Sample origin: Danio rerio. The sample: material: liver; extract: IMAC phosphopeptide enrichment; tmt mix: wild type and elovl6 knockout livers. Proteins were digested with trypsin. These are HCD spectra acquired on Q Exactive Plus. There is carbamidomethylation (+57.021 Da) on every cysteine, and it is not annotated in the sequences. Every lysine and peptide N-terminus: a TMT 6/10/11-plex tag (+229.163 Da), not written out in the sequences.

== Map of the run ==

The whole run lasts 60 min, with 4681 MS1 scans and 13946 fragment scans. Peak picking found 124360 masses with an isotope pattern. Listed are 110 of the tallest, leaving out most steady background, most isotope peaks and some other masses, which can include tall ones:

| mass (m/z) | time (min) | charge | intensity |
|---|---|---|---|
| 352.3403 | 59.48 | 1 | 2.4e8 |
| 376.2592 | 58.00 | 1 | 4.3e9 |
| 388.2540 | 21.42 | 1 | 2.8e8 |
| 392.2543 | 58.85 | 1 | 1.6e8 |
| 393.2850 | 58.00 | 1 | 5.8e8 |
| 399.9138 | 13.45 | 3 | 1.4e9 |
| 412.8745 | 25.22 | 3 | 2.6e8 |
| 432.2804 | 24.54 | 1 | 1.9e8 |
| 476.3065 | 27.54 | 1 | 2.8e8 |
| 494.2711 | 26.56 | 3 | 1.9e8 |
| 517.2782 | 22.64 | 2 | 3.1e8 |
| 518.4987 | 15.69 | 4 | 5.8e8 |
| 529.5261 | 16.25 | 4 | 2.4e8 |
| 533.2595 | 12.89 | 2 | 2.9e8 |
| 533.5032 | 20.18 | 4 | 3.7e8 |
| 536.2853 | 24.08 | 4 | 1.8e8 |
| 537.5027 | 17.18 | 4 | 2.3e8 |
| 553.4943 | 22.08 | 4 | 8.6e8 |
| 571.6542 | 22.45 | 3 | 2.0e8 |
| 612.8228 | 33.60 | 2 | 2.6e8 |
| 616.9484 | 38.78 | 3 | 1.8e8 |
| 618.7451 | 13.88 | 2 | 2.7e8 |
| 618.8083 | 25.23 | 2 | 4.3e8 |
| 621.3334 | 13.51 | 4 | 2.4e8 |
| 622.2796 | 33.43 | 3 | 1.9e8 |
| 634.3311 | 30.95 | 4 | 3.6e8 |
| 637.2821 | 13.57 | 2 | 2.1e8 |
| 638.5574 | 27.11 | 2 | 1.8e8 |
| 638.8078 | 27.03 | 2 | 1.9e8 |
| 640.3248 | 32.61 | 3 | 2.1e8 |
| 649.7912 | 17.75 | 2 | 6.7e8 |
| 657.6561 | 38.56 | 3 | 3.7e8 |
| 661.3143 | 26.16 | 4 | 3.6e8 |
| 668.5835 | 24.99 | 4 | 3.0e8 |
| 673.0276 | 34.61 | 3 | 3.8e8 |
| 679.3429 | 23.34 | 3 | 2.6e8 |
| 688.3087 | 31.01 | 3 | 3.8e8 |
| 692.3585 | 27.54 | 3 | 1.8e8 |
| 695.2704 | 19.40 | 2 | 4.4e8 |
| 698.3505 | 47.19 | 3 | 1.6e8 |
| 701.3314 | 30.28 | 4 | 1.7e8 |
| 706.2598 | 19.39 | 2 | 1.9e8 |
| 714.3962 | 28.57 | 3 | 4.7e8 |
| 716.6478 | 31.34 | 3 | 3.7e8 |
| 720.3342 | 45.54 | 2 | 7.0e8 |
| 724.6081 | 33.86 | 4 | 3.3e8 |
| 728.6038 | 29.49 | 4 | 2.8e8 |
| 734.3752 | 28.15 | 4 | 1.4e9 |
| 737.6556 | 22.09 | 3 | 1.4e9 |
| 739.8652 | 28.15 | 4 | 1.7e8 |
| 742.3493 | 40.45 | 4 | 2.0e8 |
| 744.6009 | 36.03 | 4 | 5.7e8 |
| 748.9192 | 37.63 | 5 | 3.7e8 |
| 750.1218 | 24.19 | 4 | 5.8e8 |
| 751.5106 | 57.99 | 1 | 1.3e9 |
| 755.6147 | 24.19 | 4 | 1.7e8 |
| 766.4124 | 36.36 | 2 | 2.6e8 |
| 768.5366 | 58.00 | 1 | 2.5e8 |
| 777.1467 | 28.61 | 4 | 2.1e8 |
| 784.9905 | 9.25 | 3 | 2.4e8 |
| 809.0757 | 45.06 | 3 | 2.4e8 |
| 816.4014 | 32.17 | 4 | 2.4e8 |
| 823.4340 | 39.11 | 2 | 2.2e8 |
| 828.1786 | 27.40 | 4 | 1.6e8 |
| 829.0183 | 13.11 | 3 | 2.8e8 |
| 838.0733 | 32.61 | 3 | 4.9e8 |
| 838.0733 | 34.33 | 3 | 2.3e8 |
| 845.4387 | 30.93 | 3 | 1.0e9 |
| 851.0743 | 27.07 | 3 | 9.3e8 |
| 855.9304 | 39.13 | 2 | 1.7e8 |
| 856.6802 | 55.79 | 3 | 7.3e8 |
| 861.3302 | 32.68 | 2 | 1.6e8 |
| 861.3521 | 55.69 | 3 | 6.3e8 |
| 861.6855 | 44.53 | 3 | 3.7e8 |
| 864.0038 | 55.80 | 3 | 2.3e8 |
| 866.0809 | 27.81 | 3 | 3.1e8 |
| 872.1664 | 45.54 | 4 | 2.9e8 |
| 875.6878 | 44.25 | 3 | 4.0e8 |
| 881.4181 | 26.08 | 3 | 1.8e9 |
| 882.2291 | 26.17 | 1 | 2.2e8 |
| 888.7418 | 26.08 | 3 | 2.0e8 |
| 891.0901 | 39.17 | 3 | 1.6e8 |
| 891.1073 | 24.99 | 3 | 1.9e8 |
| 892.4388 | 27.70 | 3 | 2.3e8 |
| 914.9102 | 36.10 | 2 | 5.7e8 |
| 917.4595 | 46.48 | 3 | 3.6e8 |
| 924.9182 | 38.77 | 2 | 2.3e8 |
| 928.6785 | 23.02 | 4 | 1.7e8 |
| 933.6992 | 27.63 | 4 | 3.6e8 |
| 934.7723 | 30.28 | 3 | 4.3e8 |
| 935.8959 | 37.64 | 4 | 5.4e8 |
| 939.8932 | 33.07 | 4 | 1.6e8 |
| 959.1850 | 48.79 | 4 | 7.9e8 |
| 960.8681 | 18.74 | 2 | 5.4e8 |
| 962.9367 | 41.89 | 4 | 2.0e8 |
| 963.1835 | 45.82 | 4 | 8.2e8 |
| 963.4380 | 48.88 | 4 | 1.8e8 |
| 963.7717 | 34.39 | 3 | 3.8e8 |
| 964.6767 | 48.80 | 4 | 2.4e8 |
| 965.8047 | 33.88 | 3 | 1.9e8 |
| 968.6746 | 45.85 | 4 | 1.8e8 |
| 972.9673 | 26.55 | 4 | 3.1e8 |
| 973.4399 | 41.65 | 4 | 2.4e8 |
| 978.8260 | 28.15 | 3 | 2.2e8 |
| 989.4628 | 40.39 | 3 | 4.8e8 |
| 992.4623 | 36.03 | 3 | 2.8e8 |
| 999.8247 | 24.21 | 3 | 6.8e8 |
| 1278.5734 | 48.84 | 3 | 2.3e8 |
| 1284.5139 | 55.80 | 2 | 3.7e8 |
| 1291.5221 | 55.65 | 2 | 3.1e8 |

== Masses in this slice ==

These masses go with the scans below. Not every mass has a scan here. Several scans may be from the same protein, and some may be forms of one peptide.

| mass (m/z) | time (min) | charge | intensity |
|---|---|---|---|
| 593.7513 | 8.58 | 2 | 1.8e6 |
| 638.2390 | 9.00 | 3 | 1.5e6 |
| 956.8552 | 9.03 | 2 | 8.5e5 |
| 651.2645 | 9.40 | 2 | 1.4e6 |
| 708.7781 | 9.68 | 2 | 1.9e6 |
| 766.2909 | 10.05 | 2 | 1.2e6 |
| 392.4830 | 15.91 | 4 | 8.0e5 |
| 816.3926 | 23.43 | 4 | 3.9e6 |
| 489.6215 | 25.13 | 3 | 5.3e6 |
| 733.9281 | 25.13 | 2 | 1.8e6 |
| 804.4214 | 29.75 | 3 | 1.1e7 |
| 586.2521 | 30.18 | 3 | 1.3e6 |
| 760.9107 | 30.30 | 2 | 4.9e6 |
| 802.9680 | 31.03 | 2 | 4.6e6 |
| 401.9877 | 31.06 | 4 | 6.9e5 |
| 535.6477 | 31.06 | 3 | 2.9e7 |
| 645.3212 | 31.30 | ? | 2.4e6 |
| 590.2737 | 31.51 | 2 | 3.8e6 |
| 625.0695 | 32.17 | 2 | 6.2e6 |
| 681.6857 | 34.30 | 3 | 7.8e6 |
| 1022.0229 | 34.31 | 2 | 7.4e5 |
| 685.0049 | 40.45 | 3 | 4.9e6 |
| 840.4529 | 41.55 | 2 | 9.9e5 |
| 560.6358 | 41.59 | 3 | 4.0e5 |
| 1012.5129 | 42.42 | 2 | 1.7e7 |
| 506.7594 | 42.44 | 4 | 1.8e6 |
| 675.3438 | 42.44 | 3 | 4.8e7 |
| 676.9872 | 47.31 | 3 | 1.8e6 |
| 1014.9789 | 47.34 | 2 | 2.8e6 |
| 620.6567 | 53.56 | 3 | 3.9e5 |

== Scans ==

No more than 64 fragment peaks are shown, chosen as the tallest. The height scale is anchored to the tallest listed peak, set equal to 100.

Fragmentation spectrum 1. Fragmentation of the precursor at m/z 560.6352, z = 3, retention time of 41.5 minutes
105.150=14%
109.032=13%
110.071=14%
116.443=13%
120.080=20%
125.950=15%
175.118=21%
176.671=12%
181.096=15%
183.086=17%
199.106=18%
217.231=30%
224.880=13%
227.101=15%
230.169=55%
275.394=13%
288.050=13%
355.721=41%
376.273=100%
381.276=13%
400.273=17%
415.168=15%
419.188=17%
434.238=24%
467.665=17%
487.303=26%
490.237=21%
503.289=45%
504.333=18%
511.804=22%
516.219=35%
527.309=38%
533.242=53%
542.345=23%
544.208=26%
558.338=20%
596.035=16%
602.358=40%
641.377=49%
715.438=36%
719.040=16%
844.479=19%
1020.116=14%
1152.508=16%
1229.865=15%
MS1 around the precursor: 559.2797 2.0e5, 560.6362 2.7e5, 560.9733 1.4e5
Top candidate: LGSAT(+79.97)PELVSLQR [0.99]
Assigned peaks: [(230.17, "tag ion"), (641.38, "b5-H3PO4"), (503.29, "y4"), (602.36, "y5"), (715.44, "y6"), (487.30, "b3"), (175.12, "y1"), (558.34, "b4"), (844.48, "y7"), (400.27, "b2")]

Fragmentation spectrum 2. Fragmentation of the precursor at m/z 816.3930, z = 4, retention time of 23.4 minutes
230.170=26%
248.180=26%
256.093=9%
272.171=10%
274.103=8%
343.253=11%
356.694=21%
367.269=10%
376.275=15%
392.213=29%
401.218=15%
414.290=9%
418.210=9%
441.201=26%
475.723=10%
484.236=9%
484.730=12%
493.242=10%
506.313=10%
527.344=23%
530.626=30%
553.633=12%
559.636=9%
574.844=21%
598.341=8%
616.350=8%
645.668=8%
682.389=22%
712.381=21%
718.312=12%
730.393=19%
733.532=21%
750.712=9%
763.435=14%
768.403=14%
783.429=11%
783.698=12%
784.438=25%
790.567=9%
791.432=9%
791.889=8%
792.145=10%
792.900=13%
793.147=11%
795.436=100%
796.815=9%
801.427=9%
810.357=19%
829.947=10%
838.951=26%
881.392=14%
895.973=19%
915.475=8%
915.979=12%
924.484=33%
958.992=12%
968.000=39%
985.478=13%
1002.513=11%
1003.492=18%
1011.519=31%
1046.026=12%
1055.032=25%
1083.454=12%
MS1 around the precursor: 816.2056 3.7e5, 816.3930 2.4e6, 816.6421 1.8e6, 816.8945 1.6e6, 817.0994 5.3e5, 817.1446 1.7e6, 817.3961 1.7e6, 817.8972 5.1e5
Top candidate: IAS(+79.97)DNASDASSSGNSPESQHYDKK [0.70]; else IASDNAS(+79.97)DASSSGNSPESQHYDKK [0.10]; else IASDNASDASSSGNS(+79.97)PESQHYDKK [0.05]; else IASDNASDASSS(+79.97)GNSPESQHYDKK [0.05]
Assigned peaks under the best match: [(795.44, "y9^2+"), (968.00, "y13^2+"), (924.48, "y12^2+"), (1011.52, "y14^2+"), (530.63, "y9^3+"), (230.17, "tag ion"), (838.95, "y10^2+"), (1055.03, "y15^2+"), (682.39, "y7^2+"), (574.84, "y5^2+"), (733.53, "y2"), (712.38, "b5-H3PO4"), (895.97, "y11^2+"), (810.36, "b5"), (376.28, "y1"), (881.39, "b6"), (985.48, "b8-H3PO4"), (1046.03, "y15-H2O^2+"), (1083.45, "b8"), (915.98, "y12-NH3^2+"), (958.99, "y13-H2O^2+"), (343.25, "b1"), (1002.51, "y14-H2O^2+"), (829.95, "y10-H2O^2+"), (367.27, "y2^2+"), (792.15, "precursor-H3PO4^4+ 13C"), (506.31, "y4^2+"), (414.29, "b2"), (256.09, "ASD-H2O internal"), (559.64, "y10^3+"), (598.34, "b4-H3PO4"), (791.89, "precursor-H3PO4^4+"), (274.10, "ASD internal"), (645.67, "y13^3+"), (915.48, "y12-H2O^2+")]

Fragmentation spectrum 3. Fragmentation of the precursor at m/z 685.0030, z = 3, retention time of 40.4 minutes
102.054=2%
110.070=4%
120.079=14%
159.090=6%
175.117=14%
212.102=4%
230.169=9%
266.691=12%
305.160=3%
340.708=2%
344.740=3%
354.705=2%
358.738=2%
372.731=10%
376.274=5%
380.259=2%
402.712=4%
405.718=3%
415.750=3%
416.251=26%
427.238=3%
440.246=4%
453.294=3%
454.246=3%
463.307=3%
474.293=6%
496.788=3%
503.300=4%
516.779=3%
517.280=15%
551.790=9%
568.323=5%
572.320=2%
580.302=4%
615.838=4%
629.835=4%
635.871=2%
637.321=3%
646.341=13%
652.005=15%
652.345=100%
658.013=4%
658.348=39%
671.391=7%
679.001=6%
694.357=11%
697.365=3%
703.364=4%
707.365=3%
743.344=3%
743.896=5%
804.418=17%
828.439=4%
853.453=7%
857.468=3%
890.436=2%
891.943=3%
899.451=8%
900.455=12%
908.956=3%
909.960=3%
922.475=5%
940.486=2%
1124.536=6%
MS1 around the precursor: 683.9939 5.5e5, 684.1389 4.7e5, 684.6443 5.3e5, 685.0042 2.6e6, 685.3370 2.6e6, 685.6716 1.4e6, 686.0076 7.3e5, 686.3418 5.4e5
Top candidate: KEDSDS(+79.97)GVEVFFR [0.85]; else KEDS(+79.97)DSGVEVFFR [0.05]
Assigned peaks under the best match: [(652.35, "precursor-H3PO4^3+"), (416.25, "b3^2+"), (517.28, "b5^2+"), (120.08, "imm(F)"), (175.12, "y1"), (694.36, "b9-H3PO4^2+"), (551.79, "b6-H3PO4^2+"), (230.17, "tag ion"), (853.45, "y7"), (679.00, "precursor-H2O^3+"), (1124.54, "y10-H3PO4"), (743.90, "b10-H3PO4^2+"), (568.32, "y4"), (922.48, "y8-H3PO4"), (580.30, "b7-H3PO4^2+"), (629.84, "b8-H3PO4^2+"), (743.34, "b9^2+"), (697.37, "y5"), (305.16, "y2-NH3"), (102.05, "imm(E)"), (358.74, "b2^2+")]

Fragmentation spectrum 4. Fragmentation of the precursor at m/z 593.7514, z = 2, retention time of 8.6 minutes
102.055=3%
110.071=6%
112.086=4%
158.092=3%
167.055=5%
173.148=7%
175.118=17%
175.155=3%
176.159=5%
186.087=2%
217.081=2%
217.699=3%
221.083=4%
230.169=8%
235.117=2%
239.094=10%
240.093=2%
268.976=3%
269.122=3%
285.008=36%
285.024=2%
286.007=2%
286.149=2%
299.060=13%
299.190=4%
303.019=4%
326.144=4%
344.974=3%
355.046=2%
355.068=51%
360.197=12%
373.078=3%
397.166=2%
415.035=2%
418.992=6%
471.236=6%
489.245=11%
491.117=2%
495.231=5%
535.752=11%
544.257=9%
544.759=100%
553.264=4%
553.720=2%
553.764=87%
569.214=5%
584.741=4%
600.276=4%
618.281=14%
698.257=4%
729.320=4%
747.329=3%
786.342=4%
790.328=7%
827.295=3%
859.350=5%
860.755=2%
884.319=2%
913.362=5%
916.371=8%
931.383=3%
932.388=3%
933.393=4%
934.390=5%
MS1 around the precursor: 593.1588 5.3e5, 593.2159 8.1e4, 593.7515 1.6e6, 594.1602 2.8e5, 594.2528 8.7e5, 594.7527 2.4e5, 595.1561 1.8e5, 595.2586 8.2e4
Top candidate: S(+79.97)GDEEGQR [0.99]
Assigned peaks: [(544.76, "precursor-H3PO4^2+"), (175.12, "y1"), (618.28, "y5"), (360.20, "y3"), (230.17, "tag ion"), (790.33, "y7"), (471.24, "b3-H3PO4"), (569.21, "b3"), (584.74, "precursor-H2O^2+"), (112.09, "imm(R-NH3)"), (698.26, "b4"), (786.34, "b6-H3PO4"), (600.28, "b4-H3PO4"), (729.32, "b5-H3PO4"), (158.09, "y1-NH3"), (827.30, "b5"), (102.06, "imm(E)"), (397.17, "b1"), (884.32, "b6"), (286.15, "y2-NH3")]

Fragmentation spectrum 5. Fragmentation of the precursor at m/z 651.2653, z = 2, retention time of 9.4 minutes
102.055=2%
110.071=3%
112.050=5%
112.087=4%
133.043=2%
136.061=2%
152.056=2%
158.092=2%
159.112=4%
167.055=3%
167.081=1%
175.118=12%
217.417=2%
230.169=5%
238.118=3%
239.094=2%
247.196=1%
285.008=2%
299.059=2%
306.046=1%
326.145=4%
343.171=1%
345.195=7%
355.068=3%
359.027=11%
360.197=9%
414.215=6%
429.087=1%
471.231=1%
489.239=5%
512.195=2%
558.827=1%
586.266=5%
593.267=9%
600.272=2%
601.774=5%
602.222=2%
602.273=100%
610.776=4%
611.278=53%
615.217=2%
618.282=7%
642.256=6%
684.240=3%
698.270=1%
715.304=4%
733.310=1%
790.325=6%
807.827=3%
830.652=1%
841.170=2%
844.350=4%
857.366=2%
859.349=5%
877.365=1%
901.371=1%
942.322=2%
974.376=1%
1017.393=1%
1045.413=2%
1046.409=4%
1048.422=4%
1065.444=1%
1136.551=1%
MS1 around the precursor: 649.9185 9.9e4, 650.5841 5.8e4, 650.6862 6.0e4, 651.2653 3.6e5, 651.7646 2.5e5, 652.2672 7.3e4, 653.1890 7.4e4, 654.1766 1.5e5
Relative to scan 4, this peptide measures about 115.03 Da heavier. Shared peaks include that scan's y1, y3, y5 and y7. Shifted by that mass: that scan's b1 to 512.20 (b2 here), b3 to 684.24 (b4 here), b5 to 942.32 (b6 here).
Top candidate: DS(+79.97)GDEEGQR [0.99]
Assigned peaks: [(602.27, "precursor-H3PO4^2+"), (175.12, "y1"), (360.20, "y3"), (618.28, "y5"), (345.20, "b1"), (790.33, "y7"), (414.22, "b2-H3PO4"), (642.26, "precursor-H2O^2+"), (489.24, "y4"), (859.35, "y8-H3PO4"), (586.27, "b4-H3PO4"), (230.17, "tag ion"), (715.30, "b5-H3PO4"), (844.35, "b6-H3PO4"), (112.09, "imm(R-NH3)"), (684.24, "b4"), (942.32, "b6"), (512.20, "b2"), (600.27, "y5-H2O"), (158.09, "y1-NH3"), (102.06, "imm(E)"), (343.17, "y3-NH3"), (733.31, "y6"), (901.37, "b7-H3PO4"), (471.23, "b3-H3PO4")]

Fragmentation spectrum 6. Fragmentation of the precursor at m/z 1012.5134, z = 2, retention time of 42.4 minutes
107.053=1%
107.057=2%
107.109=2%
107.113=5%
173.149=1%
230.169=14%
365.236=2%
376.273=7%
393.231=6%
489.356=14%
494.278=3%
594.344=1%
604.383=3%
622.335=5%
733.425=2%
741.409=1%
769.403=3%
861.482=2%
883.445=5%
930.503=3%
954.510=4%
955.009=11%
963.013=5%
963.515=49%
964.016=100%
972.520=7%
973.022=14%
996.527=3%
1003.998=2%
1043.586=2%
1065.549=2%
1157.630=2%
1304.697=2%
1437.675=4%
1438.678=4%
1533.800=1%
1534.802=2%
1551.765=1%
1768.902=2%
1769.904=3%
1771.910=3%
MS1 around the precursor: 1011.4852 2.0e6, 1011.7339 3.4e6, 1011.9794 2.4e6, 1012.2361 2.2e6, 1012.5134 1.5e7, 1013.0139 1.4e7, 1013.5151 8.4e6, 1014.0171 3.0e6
Top candidate: YTQFNIS(+79.97)QEDLK [0.99]
Assigned peaks: [(964.02, "precursor-H3PO4^2+ 13C"), (963.52, "precursor-H3PO4^2+"), (230.17, "tag ion"), (489.36, "y2"), (376.27, "y1"), (393.23, "b1"), (622.34, "b3"), (883.45, "b5"), (1438.68, "b10-H3PO4 13C"), (1437.68, "b10-H3PO4"), (769.40, "b4"), (494.28, "b2"), (604.38, "y3"), (930.50, "y6-H3PO4"), (996.53, "b6"), (1043.59, "y7-H3PO4"), (1157.63, "y8-H3PO4"), (365.24, "a1"), (1004.00, "precursor-NH3^2+"), (861.48, "y5"), (1065.55, "b7-H3PO4"), (1304.70, "y9-H3PO4"), (1534.80, "y11-H3PO4 13C"), (733.43, "y4"), (1533.80, "y11-H3PO4"), (594.34, "a3"), (741.41, "a4")]

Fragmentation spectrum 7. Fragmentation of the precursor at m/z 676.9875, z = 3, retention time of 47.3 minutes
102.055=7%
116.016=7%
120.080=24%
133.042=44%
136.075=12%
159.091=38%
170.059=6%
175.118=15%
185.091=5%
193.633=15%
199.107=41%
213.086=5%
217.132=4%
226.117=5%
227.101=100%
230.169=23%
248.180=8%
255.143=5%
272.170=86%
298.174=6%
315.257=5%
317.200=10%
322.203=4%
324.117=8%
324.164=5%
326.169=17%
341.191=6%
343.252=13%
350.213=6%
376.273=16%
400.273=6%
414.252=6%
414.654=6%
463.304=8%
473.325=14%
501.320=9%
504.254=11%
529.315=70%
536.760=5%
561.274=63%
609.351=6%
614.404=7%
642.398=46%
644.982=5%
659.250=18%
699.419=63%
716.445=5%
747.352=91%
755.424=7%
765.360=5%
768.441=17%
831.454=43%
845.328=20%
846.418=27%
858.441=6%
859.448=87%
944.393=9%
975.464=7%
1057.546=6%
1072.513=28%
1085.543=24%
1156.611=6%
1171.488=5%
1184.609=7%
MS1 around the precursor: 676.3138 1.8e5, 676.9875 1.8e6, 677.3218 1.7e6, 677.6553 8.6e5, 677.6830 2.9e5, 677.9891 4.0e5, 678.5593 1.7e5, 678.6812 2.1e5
Top candidate: IGEIGCPEVWGYS(+79.97)PR [0.99]
Assigned peaks: [(227.10, "PE internal"), (747.35, "y6-H3PO4"), (859.45, "b6"), (272.17, "y2"), (529.32, "b3"), (699.42, "b5"), (561.27, "y5-H3PO4"), (642.40, "b4"), (133.04, "imm(C(cam))"), (831.45, "a6"), (199.11, "PE-CO internal"), (159.09, "imm(W)"), (1072.51, "y9-H3PO4"), (846.42, "y7-H3PO4"), (1085.54, "b8"), (230.17, "tag ion"), (845.33, "y6"), (659.25, "y5"), (326.17, "PEV internal"), (175.12, "y1"), (343.25, "b1"), (136.08, "imm(Y)"), (504.25, "y4-H3PO4"), (944.39, "y7"), (501.32, "a3"), (614.40, "a4"), (975.46, "y8-H3PO4"), (1184.61, "b9"), (102.06, "imm(E)"), (414.65, "y6-NH3^2+"), (341.19, "y3-H3PO4"), (1057.55, "a8"), (1156.61, "a9"), (400.27, "b2"), (536.76, "y9-H3PO4^2+"), (255.14, "y2-NH3"), (315.26, "a1")]

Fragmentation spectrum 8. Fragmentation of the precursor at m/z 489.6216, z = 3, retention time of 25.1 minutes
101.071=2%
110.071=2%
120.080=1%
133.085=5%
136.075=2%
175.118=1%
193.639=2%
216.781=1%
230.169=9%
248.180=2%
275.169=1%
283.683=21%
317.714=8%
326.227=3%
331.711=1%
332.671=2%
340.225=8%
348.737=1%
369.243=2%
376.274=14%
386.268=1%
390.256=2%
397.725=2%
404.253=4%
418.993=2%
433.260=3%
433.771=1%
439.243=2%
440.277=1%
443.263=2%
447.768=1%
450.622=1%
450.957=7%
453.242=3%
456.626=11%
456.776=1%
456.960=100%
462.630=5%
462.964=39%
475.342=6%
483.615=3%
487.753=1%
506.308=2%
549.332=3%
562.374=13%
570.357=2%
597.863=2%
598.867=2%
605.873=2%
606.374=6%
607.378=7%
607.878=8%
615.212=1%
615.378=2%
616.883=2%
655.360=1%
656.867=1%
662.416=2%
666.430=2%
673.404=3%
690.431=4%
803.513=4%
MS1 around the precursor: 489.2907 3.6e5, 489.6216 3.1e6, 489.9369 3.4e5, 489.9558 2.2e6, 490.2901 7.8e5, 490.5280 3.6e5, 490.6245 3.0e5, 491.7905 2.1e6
Top candidate: RPT(+79.97)LQSVK [0.99]
Assigned peaks: [(456.96, "precursor-H3PO4^3+"), (283.68, "b3-H3PO4^2+"), (376.27, "y1"), (562.37, "y3"), (230.17, "tag ion"), (340.23, "b4-H3PO4^2+"), (475.34, "y2"), (404.25, "b5-H3PO4^2+"), (690.43, "y4"), (803.51, "y5"), (483.62, "precursor-H2O^3+"), (673.40, "y4-NH3"), (453.24, "b5^2+"), (101.07, "imm(Q)"), (193.64, "b1^2+"), (332.67, "b3^2+"), (386.27, "b1"), (447.77, "b6-H3PO4^2+"), (487.75, "b6-H2O^2+")]

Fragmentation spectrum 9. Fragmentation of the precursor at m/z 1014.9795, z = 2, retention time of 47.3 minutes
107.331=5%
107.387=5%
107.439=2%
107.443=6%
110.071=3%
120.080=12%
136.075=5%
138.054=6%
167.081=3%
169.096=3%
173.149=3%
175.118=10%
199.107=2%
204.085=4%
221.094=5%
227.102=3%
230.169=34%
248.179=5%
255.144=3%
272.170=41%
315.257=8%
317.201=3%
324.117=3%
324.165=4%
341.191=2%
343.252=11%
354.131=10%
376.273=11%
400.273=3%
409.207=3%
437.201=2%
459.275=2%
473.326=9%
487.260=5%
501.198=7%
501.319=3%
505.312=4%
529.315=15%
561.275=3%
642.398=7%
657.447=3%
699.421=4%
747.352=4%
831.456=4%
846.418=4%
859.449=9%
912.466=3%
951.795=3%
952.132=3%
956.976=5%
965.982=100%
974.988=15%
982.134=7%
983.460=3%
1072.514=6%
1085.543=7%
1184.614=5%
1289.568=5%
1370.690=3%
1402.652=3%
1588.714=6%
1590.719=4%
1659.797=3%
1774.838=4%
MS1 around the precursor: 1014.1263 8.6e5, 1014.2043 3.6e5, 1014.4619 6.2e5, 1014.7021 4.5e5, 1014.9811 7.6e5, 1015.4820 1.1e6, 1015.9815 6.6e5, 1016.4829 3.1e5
The same neutral mass as scan 7, in a different charge state and at about the same time. The peaks in common include scan 7's b3, b4, b5, b6, b8, b9, y1 and y2.
Top candidate: IGEIGCPEVWGYS(+79.97)PR [0.99]
Assigned peaks: [(965.98, "precursor-H3PO4^2+"), (272.17, "y2"), (230.17, "tag ion"), (529.32, "b3"), (343.25, "b1"), (175.12, "y1"), (859.45, "b6"), (315.26, "a1"), (1085.54, "b8"), (642.40, "b4"), (1072.51, "y9-H3PO4"), (1588.71, "y14-H3PO4"), (1184.61, "b9"), (1289.57, "y11-H3PO4"), (136.08, "imm(Y)"), (831.46, "a6"), (747.35, "y6-H3PO4"), (846.42, "y7-H3PO4"), (699.42, "b5"), (400.27, "b2"), (1659.80, "b13-H3PO4"), (561.28, "y5-H3PO4"), (501.32, "a3"), (1370.69, "b10"), (1402.65, "y12-H3PO4"), (255.14, "y2-NH3"), (227.10, "PE internal"), (341.19, "y3-H3PO4"), (199.11, "PE-CO internal")]

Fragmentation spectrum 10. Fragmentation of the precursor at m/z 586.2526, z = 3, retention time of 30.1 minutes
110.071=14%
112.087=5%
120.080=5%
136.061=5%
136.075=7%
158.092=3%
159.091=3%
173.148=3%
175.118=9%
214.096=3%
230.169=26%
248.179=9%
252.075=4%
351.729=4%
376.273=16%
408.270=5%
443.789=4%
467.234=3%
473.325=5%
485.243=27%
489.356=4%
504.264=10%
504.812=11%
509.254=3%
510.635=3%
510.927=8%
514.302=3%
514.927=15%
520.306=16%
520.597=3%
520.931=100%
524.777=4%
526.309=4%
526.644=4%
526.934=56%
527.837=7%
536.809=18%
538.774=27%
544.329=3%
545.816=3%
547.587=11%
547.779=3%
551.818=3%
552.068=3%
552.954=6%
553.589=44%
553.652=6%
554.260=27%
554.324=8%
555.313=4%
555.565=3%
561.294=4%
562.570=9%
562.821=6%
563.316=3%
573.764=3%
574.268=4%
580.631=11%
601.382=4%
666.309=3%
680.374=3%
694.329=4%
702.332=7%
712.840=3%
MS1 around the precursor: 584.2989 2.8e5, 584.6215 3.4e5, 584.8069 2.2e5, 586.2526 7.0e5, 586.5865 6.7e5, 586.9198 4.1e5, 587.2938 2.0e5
Top candidate: WFSSNRS(+79.97)PS(+79.97)GSR [0.45]; else WFSSNRS(+79.97)PSGS(+79.97)R [0.40]; else anything else [0.15]
Assigned peaks under the best match: [(553.59, "precursor-H3PO4^3+"), (538.77, "b7-H3PO4^2+"), (485.24, "y5-H3PO4"), (230.17, "tag ion"), (504.26, "b6^2+"), (175.12, "y1"), (120.08, "imm(F)"), (112.09, "imm(R-NH3)"), (563.32, "b2"), (159.09, "imm(W)"), (158.09, "y1-NH3")]

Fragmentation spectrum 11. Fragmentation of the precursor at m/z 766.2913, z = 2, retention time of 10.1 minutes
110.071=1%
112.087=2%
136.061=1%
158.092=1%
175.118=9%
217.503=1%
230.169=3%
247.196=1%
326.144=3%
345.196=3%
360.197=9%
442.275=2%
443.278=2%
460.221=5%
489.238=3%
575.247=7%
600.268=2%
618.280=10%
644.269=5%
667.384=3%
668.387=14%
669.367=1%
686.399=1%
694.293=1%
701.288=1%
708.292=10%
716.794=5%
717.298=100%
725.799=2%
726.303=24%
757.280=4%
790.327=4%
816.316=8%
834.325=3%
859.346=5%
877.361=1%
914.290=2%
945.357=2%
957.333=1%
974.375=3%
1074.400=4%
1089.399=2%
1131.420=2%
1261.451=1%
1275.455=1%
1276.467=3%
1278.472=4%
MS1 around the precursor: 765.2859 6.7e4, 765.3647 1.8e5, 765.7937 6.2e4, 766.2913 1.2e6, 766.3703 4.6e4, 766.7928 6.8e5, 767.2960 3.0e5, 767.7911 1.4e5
Against scan 5, the neutral mass is about 230.05 Da heavier. Shared peaks include scan 5's b1, y1, y3, y4, y5 and y7. Shifted by that mass: that scan's b4 to 914.29 (b6 here).
Top candidate: DDDS(+79.97)GDEEGQR [0.99]
Assigned peaks: [(717.30, "precursor-H3PO4^2+"), (618.28, "y5"), (175.12, "y1"), (360.20, "y3"), (816.32, "b6-H3PO4"), (575.25, "b3"), (460.22, "b2"), (644.27, "b4-H3PO4"), (859.35, "y8-H3PO4"), (790.33, "y7"), (757.28, "precursor-H2O^2+"), (1074.40, "b8-H3PO4"), (489.24, "y4"), (974.38, "y9-H3PO4"), (230.17, "tag ion"), (345.20, "b1"), (1089.40, "y10-H3PO4"), (600.27, "y5-H2O"), (914.29, "b6"), (945.36, "b7-H3PO4"), (112.09, "imm(R-NH3)"), (1131.42, "b9-H3PO4"), (158.09, "y1-NH3"), (957.33, "y8"), (701.29, "b5-H3PO4")]

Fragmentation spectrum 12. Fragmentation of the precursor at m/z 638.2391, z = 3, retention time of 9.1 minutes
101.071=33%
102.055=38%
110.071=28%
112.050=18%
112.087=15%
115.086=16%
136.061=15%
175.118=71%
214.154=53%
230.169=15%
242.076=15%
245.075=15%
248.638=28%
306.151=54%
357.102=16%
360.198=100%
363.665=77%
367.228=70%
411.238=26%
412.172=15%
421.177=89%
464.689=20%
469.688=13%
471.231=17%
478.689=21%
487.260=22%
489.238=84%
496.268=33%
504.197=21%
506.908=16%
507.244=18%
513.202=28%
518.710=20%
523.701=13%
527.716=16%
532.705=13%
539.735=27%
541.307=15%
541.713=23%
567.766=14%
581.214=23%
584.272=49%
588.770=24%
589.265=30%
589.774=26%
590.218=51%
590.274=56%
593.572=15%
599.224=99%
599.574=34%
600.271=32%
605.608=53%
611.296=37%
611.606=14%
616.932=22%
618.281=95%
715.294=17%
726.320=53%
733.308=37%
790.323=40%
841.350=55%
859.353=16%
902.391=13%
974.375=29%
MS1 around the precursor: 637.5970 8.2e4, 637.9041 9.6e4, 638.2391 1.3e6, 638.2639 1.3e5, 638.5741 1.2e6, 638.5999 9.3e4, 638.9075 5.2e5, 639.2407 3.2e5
Against scan 11, this peptide measures about 381.13 Da heavier. Recurring here: scan 11's y1, y3, y4, y5 and y7. Moved by the same mass: scan 11's b1 to 726.32 (b4 here), b2 to 841.35 (b5 here).
Top candidate: HEDDDDS(+79.97)GDEEGQR [0.99]
Assigned peaks: [(360.20, "y3"), (599.22, "b9-H3PO4^2+"), (618.28, "y5"), (421.18, "b5^2+"), (489.24, "y4"), (363.67, "b4^2+"), (175.12, "y1"), (367.23, "b1"), (841.35, "b5"), (306.15, "b3^2+"), (726.32, "b4"), (790.32, "y7"), (102.06, "imm(E)"), (611.30, "b3"), (733.31, "y6"), (496.27, "b2"), (101.07, "imm(Q)"), (600.27, "y5-H2O"), (974.38, "y9-H3PO4"), (513.20, "b7-H3PO4^2+"), (248.64, "b2^2+"), (110.07, "imm(H)"), (541.71, "b8-H3PO4^2+"), (478.69, "b6^2+"), (471.23, "y4-H2O"), (715.29, "y6-H2O"), (859.35, "y8-H3PO4"), (230.17, "tag ion"), (412.17, "b5-H2O^2+"), (245.08, "ED internal"), (112.09, "imm(R-NH3)"), (469.69, "b6-H2O^2+")]

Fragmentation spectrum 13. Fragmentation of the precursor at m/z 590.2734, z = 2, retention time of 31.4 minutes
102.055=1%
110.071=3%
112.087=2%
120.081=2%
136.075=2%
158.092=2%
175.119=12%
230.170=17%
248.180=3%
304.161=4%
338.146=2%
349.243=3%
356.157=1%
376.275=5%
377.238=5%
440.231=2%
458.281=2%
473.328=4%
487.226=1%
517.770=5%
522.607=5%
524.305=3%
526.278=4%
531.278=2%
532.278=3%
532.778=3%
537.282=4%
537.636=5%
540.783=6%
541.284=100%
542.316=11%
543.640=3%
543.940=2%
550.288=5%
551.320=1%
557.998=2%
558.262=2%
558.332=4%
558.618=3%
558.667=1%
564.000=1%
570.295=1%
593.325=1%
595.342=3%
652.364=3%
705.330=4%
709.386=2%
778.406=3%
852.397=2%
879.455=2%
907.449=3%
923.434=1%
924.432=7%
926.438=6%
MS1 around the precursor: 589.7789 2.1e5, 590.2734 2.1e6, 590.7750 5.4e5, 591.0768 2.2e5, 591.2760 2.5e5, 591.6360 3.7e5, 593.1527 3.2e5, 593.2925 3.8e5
Top candidate: FFAGGS(+79.97)ER [0.99]
Assigned peaks: [(541.28, "precursor-H3PO4^2+"), (230.17, "tag ion"), (175.12, "y1"), (377.24, "b1"), (705.33, "y7-H3PO4"), (304.16, "y2"), (524.31, "b2"), (907.45, "b7-H3PO4"), (595.34, "b3"), (778.41, "b6-H3PO4"), (652.36, "b4"), (349.24, "a1"), (120.08, "imm(F)"), (709.39, "b5"), (158.09, "y1-NH3"), (112.09, "imm(R-NH3)"), (558.26, "y6-H3PO4"), (102.06, "imm(E)"), (487.23, "y5-H3PO4")]

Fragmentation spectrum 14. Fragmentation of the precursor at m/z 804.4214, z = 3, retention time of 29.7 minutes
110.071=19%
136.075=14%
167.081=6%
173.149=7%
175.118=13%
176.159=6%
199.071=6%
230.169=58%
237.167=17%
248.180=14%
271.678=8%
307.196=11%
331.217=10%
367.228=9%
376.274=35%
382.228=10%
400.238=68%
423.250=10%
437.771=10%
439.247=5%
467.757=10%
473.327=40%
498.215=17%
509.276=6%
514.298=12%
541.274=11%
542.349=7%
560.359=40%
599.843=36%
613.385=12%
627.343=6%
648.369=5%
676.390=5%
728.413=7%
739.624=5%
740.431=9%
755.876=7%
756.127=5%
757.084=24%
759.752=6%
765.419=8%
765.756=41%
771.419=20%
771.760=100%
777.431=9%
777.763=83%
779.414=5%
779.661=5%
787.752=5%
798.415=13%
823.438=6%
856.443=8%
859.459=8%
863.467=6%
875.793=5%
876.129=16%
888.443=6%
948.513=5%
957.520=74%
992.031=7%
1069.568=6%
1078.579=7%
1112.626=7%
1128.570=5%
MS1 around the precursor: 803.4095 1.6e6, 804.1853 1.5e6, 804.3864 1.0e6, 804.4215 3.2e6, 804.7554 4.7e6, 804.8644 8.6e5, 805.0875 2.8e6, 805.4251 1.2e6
Top candidate: TS(+79.97)PVSTFNRPAGNNVPSK [0.70]; else TS(+79.97)PVSTFNRPAGNNVSPK [0.20]
Assigned peaks under the best match: [(771.76, "precursor-H3PO4^3+"), (957.52, "y16^2+"), (400.24, "b2-H3PO4"), (230.17, "tag ion"), (560.36, "y3"), (376.27, "y1"), (498.22, "b2"), (798.42, "precursor-H2O^3+"), (331.22, "b1"), (765.42, "y12^2+"), (271.68, "y3-H2O^2+"), (859.46, "y14^2+"), (992.03, "y17-H3PO4^2+"), (542.35, "y3-H2O"), (1112.63, "y9"), (948.51, "y16-H2O^2+")]

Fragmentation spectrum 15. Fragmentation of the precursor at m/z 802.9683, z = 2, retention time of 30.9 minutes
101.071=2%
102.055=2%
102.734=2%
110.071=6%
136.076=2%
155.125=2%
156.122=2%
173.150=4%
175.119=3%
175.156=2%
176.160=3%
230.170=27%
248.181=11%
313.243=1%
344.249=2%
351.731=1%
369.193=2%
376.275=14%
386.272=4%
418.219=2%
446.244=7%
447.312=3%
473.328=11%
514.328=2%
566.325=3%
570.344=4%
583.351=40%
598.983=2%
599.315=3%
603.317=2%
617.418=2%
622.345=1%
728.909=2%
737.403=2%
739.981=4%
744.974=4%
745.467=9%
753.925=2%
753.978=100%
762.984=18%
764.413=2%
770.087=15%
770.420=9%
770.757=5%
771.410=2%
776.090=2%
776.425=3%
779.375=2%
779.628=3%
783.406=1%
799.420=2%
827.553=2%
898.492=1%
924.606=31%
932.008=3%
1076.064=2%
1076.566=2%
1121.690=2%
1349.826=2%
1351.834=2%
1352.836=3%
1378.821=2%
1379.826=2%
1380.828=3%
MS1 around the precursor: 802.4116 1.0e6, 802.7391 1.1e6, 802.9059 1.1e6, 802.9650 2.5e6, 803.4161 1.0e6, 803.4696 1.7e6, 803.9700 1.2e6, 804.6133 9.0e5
Top candidate: RGAS(+79.97)PPLGLAK [0.99]
Assigned peaks: [(753.98, "precursor-H3PO4^2+"), (583.35, "b4-H3PO4"), (924.61, "y7"), (230.17, "tag ion"), (376.28, "y1"), (386.27, "b1"), (447.31, "y2"), (827.55, "y6"), (617.42, "y4"), (514.33, "b3"), (1121.69, "y10-H3PO4")]

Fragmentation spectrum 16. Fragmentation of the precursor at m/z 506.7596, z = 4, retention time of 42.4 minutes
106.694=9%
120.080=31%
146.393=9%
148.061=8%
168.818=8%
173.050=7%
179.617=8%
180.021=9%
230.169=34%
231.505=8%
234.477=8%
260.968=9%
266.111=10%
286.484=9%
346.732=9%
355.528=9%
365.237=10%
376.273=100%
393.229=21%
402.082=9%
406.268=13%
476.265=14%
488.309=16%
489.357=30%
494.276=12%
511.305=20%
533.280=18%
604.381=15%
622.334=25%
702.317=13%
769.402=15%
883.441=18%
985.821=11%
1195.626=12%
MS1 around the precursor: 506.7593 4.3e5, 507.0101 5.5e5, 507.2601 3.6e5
The same neutral mass as scan 6, at another charge and at about the same time. Shared peaks include that scan's b1, b2, b3, b4, b5, y1, y2 and y3.
Top candidate: YTQFNIS(+79.97)QEDLK [0.99]
Assigned peaks: [(376.27, "y1"), (230.17, "tag ion"), (120.08, "imm(F)"), (489.36, "y2"), (622.33, "b3"), (393.23, "b1"), (883.44, "b5"), (769.40, "b4"), (604.38, "y3"), (476.27, "b2-H2O"), (494.28, "b2"), (365.24, "a1")]

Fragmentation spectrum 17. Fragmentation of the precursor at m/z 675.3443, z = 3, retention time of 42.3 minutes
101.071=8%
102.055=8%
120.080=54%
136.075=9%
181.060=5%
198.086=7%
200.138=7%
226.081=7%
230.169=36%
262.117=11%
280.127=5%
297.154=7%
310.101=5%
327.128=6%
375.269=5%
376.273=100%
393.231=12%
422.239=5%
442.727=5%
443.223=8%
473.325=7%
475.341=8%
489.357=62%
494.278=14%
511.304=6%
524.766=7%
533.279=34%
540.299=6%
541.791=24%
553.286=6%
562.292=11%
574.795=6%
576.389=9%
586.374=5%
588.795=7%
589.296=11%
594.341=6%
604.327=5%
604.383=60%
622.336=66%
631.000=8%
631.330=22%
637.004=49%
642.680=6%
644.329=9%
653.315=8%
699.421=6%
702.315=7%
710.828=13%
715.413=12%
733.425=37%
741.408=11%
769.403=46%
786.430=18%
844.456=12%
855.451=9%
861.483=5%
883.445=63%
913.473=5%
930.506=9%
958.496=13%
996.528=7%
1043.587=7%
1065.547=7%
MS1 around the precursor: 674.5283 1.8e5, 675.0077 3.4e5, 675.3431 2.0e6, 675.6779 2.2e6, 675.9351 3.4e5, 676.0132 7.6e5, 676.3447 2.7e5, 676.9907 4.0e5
Same neutral mass as scan 6, at another charge and at about the same time. Shared peaks include scan 6's b4, b5, b6, y1, y2, y3, y4 and y5.
Top candidate: YTQFNIS(+79.97)QEDLK [0.99]
Assigned peaks: [(376.27, "y1"), (622.34, "b3"), (883.45, "b5"), (489.36, "y2"), (604.38, "y3"), (120.08, "imm(F)"), (769.40, "b4"), (733.43, "y4"), (230.17, "tag ion"), (494.28, "b2"), (715.41, "y4-H2O"), (844.46, "y5-NH3"), (393.23, "b1"), (741.41, "a4"), (262.12, "FN internal"), (855.45, "a5"), (930.51, "y6-H3PO4"), (136.08, "imm(Y)"), (102.06, "imm(E)"), (101.07, "imm(Q)"), (996.53, "b6"), (1065.55, "b7-H3PO4"), (1043.59, "y7-H3PO4"), (594.34, "a3"), (642.68, "precursor-H3PO4^3+"), (604.33, "b3-H2O"), (422.24, "y5-H2O^2+"), (861.48, "y5"), (586.37, "y3-H2O")]

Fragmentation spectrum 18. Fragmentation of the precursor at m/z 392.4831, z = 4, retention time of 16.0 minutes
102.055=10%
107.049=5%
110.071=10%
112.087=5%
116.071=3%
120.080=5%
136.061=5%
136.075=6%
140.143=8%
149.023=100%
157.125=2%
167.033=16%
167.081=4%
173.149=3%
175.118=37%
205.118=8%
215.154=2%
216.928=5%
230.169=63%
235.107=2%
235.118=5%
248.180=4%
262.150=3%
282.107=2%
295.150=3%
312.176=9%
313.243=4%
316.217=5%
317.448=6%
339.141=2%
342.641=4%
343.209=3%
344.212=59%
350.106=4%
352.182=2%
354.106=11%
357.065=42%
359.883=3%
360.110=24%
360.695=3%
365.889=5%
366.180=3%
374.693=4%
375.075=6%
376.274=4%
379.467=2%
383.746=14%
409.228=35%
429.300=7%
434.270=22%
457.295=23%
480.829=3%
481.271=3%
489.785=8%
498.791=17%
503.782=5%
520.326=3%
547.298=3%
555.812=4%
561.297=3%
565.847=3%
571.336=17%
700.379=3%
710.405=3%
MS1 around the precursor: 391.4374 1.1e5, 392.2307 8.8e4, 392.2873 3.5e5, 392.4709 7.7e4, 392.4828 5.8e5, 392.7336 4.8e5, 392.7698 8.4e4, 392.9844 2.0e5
Top candidate: NLNETKPHR [0.99]
Assigned peaks: [(230.17, "tag ion"), (344.21, "b1"), (175.12, "y1"), (409.23, "y3"), (457.30, "b2"), (434.27, "y5^2+"), (571.34, "b3"), (498.79, "y6^2+"), (383.75, "y4^2+"), (102.06, "imm(E)"), (110.07, "imm(H)"), (312.18, "y2"), (489.79, "y6-H2O^2+"), (205.12, "y3^2+"), (429.30, "a2"), (316.22, "a1"), (112.09, "imm(R-NH3)"), (235.12, "PH internal"), (555.81, "y7^2+"), (547.30, "y7-NH3^2+"), (700.38, "b4"), (295.15, "y2-NH3")]

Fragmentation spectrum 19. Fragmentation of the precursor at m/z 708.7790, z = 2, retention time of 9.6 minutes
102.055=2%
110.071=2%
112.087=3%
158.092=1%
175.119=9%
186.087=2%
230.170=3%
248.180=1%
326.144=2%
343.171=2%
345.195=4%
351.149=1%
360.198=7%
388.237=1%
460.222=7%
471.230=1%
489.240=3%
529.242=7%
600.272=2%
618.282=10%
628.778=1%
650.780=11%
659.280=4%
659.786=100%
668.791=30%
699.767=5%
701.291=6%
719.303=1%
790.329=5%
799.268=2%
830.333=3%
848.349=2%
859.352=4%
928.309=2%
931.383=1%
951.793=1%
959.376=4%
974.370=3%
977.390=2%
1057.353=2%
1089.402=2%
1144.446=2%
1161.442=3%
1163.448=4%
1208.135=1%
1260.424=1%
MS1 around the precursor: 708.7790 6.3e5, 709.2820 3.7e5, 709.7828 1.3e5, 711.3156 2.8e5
Relative to scan 11, this peptide measures about 115.02 Da lighter. Recurring here: that scan's b1, b2, y1, y3, y4, y5 and y7. Moved by the same mass: scan 11's b6 to 799.27 (b5 here).
Top candidate: DDS(+79.97)GDEEGQR [0.99]
Assigned peaks: [(659.79, "precursor-H3PO4^2+"), (618.28, "y5"), (175.12, "y1"), (360.20, "y3"), (460.22, "b2"), (529.24, "b3-H3PO4"), (701.29, "b5-H3PO4"), (699.77, "precursor-H2O^2+"), (790.33, "y7"), (959.38, "b7-H3PO4"), (345.20, "b1"), (859.35, "y8-H3PO4"), (830.33, "b6-H3PO4"), (489.24, "y4"), (230.17, "tag ion"), (112.09, "imm(R-NH3)"), (974.37, "y9-H3PO4"), (928.31, "b6"), (799.27, "b5"), (186.09, "GQ internal"), (102.06, "imm(E)"), (343.17, "y3-NH3"), (1057.35, "b7"), (600.27, "y5-H2O"), (1144.45, "b9-H3PO4"), (158.09, "y1-NH3"), (471.23, "y4-H2O")]

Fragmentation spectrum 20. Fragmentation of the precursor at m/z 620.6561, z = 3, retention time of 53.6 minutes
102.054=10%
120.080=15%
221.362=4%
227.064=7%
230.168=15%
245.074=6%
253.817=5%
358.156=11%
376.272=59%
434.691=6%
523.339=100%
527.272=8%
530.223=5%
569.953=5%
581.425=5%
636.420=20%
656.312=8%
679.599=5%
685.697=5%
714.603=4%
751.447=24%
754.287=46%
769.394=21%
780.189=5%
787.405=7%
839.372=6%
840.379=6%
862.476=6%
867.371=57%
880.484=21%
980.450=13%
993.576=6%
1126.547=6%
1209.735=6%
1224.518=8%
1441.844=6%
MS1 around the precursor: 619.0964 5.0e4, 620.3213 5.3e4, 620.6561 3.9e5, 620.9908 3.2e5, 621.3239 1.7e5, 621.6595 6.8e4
Top candidate: NS(+79.97)NELIEDLFK [0.99]
Assigned peaks: [(523.34, "y2"), (376.27, "y1"), (867.37, "b5"), (754.29, "b4"), (751.45, "y4"), (880.48, "y5"), (769.39, "b5-H3PO4"), (636.42, "y3"), (230.17, "tag ion"), (120.08, "imm(F)"), (980.45, "b6"), (358.16, "IED internal"), (102.05, "imm(E)"), (1224.52, "b8"), (656.31, "b4-H3PO4"), (527.27, "b3-H3PO4"), (227.06, "ED-H2O internal"), (862.48, "y5-H2O"), (245.07, "ED internal"), (840.38, "a5 13C"), (1126.55, "b8-H3PO4"), (839.37, "a5"), (993.58, "y6")]

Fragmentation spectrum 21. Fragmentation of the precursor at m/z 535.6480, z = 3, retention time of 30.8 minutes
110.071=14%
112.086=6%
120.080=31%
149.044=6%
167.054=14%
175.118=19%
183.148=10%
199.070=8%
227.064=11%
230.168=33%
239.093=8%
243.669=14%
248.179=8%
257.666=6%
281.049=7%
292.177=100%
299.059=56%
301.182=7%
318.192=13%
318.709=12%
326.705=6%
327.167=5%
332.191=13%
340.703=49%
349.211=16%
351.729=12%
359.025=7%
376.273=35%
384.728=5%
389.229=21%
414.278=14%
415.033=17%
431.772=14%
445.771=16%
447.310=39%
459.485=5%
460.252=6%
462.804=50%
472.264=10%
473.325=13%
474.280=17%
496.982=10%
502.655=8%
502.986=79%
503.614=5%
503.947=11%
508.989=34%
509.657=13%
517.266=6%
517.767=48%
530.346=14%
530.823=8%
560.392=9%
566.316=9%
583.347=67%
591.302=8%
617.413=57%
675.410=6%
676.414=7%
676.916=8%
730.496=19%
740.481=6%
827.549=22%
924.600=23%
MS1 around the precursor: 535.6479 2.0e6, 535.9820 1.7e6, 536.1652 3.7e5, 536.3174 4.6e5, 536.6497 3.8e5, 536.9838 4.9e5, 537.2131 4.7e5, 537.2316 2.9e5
The same neutral mass as scan 15, at another charge and at about the same time. The peaks in common include that scan's y1, y2, y4, y6 and y7.
Top candidate: RGAS(+79.97)PPLGLAK [0.99]
Assigned peaks: [(292.18, "b4-H3PO4^2+"), (502.99, "precursor-H3PO4^3+"), (583.35, "b4-H3PO4"), (617.41, "y4"), (462.80, "y7^2+"), (340.70, "b5-H3PO4^2+"), (447.31, "y2"), (376.27, "y1"), (230.17, "tag ion"), (924.60, "y7"), (827.55, "y6"), (389.23, "b6-H3PO4^2+"), (730.50, "y5"), (474.28, "b8-H3PO4^2+"), (445.77, "b7-H3PO4^2+"), (414.28, "y6^2+"), (560.39, "y3"), (530.82, "b9-H3PO4^2+"), (257.67, "b3^2+"), (112.09, "imm(R-NH3)")]

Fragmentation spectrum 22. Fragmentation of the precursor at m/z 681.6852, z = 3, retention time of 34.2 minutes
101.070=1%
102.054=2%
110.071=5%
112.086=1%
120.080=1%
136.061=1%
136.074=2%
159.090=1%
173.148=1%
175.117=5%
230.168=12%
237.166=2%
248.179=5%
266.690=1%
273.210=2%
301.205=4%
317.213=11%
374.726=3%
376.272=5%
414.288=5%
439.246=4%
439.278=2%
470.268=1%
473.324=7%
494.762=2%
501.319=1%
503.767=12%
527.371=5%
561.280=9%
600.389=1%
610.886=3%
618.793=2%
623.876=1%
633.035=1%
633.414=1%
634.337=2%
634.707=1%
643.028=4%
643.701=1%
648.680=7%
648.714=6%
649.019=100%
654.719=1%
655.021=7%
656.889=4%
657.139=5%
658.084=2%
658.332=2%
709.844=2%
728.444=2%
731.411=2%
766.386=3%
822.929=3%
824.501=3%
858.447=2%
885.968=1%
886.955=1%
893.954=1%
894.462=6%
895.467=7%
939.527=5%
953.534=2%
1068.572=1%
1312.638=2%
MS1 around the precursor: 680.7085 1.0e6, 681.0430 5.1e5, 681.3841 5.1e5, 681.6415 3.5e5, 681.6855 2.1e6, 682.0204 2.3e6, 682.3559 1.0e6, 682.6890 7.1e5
Top candidate: ALLLS(+79.97)DDEEDTKR [0.99]
Assigned peaks: [(649.02, "precursor-H3PO4^3+"), (230.17, "tag ion"), (503.77, "y6^2+"), (317.21, "y3^2+"), (561.28, "y7^2+"), (175.12, "y1"), (939.53, "b7-H3PO4"), (414.29, "b2"), (527.37, "b3"), (301.21, "b1"), (439.25, "y5^2+"), (374.73, "y4^2+"), (824.50, "b6-H3PO4"), (822.93, "y12-H3PO4^2+"), (766.39, "y11-H3PO4^2+"), (102.05, "imm(E)"), (1312.64, "b10-H3PO4"), (731.41, "y4-NH3"), (494.76, "y6-H2O^2+"), (709.84, "y10-H3PO4^2+"), (618.79, "y8^2+"), (273.21, "a1"), (633.41, "y3"), (266.69, "y2^2+"), (885.97, "b12-H3PO4^2+"), (1068.57, "b8-H3PO4"), (112.09, "imm(R-NH3)")]

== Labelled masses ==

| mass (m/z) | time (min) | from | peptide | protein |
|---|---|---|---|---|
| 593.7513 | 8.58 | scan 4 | S(+79.97)GDEEGQR | nsfl1c |
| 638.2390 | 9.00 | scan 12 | HEDDDDS(+79.97)GDEEGQR | nsfl1c |
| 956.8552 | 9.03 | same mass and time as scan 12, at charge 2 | HEDDDDS(+79.97)GDEEGQR | nsfl1c |
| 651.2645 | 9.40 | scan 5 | DS(+79.97)GDEEGQR | nsfl1c |
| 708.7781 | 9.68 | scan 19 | DDS(+79.97)GDEEGQR | nsfl1c |
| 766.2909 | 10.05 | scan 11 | DDDS(+79.97)GDEEGQR | nsfl1c |
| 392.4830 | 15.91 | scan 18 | NLNETKPHR | arhgap27l |
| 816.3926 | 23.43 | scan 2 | IAS(+79.97)DNASDASSSGNSPESQHYDKK (site uncertain) | arhgap27l |
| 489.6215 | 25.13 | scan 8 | RPT(+79.97)LQSVK | arhgap27l |
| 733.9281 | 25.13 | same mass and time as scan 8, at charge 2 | RPT(+79.97)LQSVK | arhgap27l |
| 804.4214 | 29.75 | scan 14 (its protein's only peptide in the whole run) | TS(+79.97)PVSTFNRPAGNNVPSK (uncertain) | zyx, if the peptide is right (rests on one peptide) |
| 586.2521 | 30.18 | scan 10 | WFSSNRS(+79.97)PS(+79.97)GSR (site uncertain) | eif4enif1 |
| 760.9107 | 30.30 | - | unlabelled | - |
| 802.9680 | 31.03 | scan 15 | RGAS(+79.97)PPLGLAK | eif4enif1 |
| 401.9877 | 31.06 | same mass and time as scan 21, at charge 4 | RGAS(+79.97)PPLGLAK | eif4enif1 |
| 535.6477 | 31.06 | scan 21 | RGAS(+79.97)PPLGLAK | eif4enif1 |
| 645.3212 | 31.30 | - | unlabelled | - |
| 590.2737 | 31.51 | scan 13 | FFAGGS(+79.97)ER | nsfl1c |
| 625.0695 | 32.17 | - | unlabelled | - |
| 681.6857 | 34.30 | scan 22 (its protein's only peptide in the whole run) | ALLLS(+79.97)DDEEDTKR | eif3c (rests on one peptide) |
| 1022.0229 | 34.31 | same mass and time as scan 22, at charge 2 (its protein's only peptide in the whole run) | ALLLS(+79.97)DDEEDTKR | eif3c (rests on one peptide) |
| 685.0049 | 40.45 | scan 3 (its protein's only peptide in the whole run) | KEDSDS(+79.97)GVEVFFR (site uncertain) | pdcd11 (rests on one peptide) |
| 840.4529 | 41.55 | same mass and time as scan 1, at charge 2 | LGSAT(+79.97)PELVSLQR | nsfl1c |
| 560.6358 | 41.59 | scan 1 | LGSAT(+79.97)PELVSLQR | nsfl1c |
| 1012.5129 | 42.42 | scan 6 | YTQFNIS(+79.97)QEDLK | arhgap27l |
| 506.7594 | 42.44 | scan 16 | YTQFNIS(+79.97)QEDLK | arhgap27l |
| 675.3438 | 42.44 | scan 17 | YTQFNIS(+79.97)QEDLK | arhgap27l |
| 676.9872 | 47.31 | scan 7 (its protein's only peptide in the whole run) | IGEIGCPEVWGYS(+79.97)PR | nkap (rests on one peptide) |
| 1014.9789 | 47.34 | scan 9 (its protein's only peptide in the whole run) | IGEIGCPEVWGYS(+79.97)PR | nkap (rests on one peptide) |
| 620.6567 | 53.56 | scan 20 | NS(+79.97)NELIEDLFK | nsfl1c |

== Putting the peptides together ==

- Scans 1, 4, 5, 11, 12, 13, 19 and 20: 8 peptides of NSFL1 cofactor p47 (nsfl1c, Q5U3U1). These scans cover residues 79-100, 113-123 and 261-273 of its 372 residues.
- Scans 2, 6, 8, 16, 17 and 18: 4 peptides of Rho GTPase-activating protein 27 isoform X1 (arhgap27l, A0AC58J1T2). These scans cover residues 215-223, 569-580, 588-611 and 804-811 of its 1014 residues.
- Scans 10, 15 and 21: 2 peptides of Eukaryotic translation initiation factor 4E transporter isoform X1 (eif4enif1, A0AC58JRD3). These scans cover residues 324-335 and 905-915 of its 944 residues.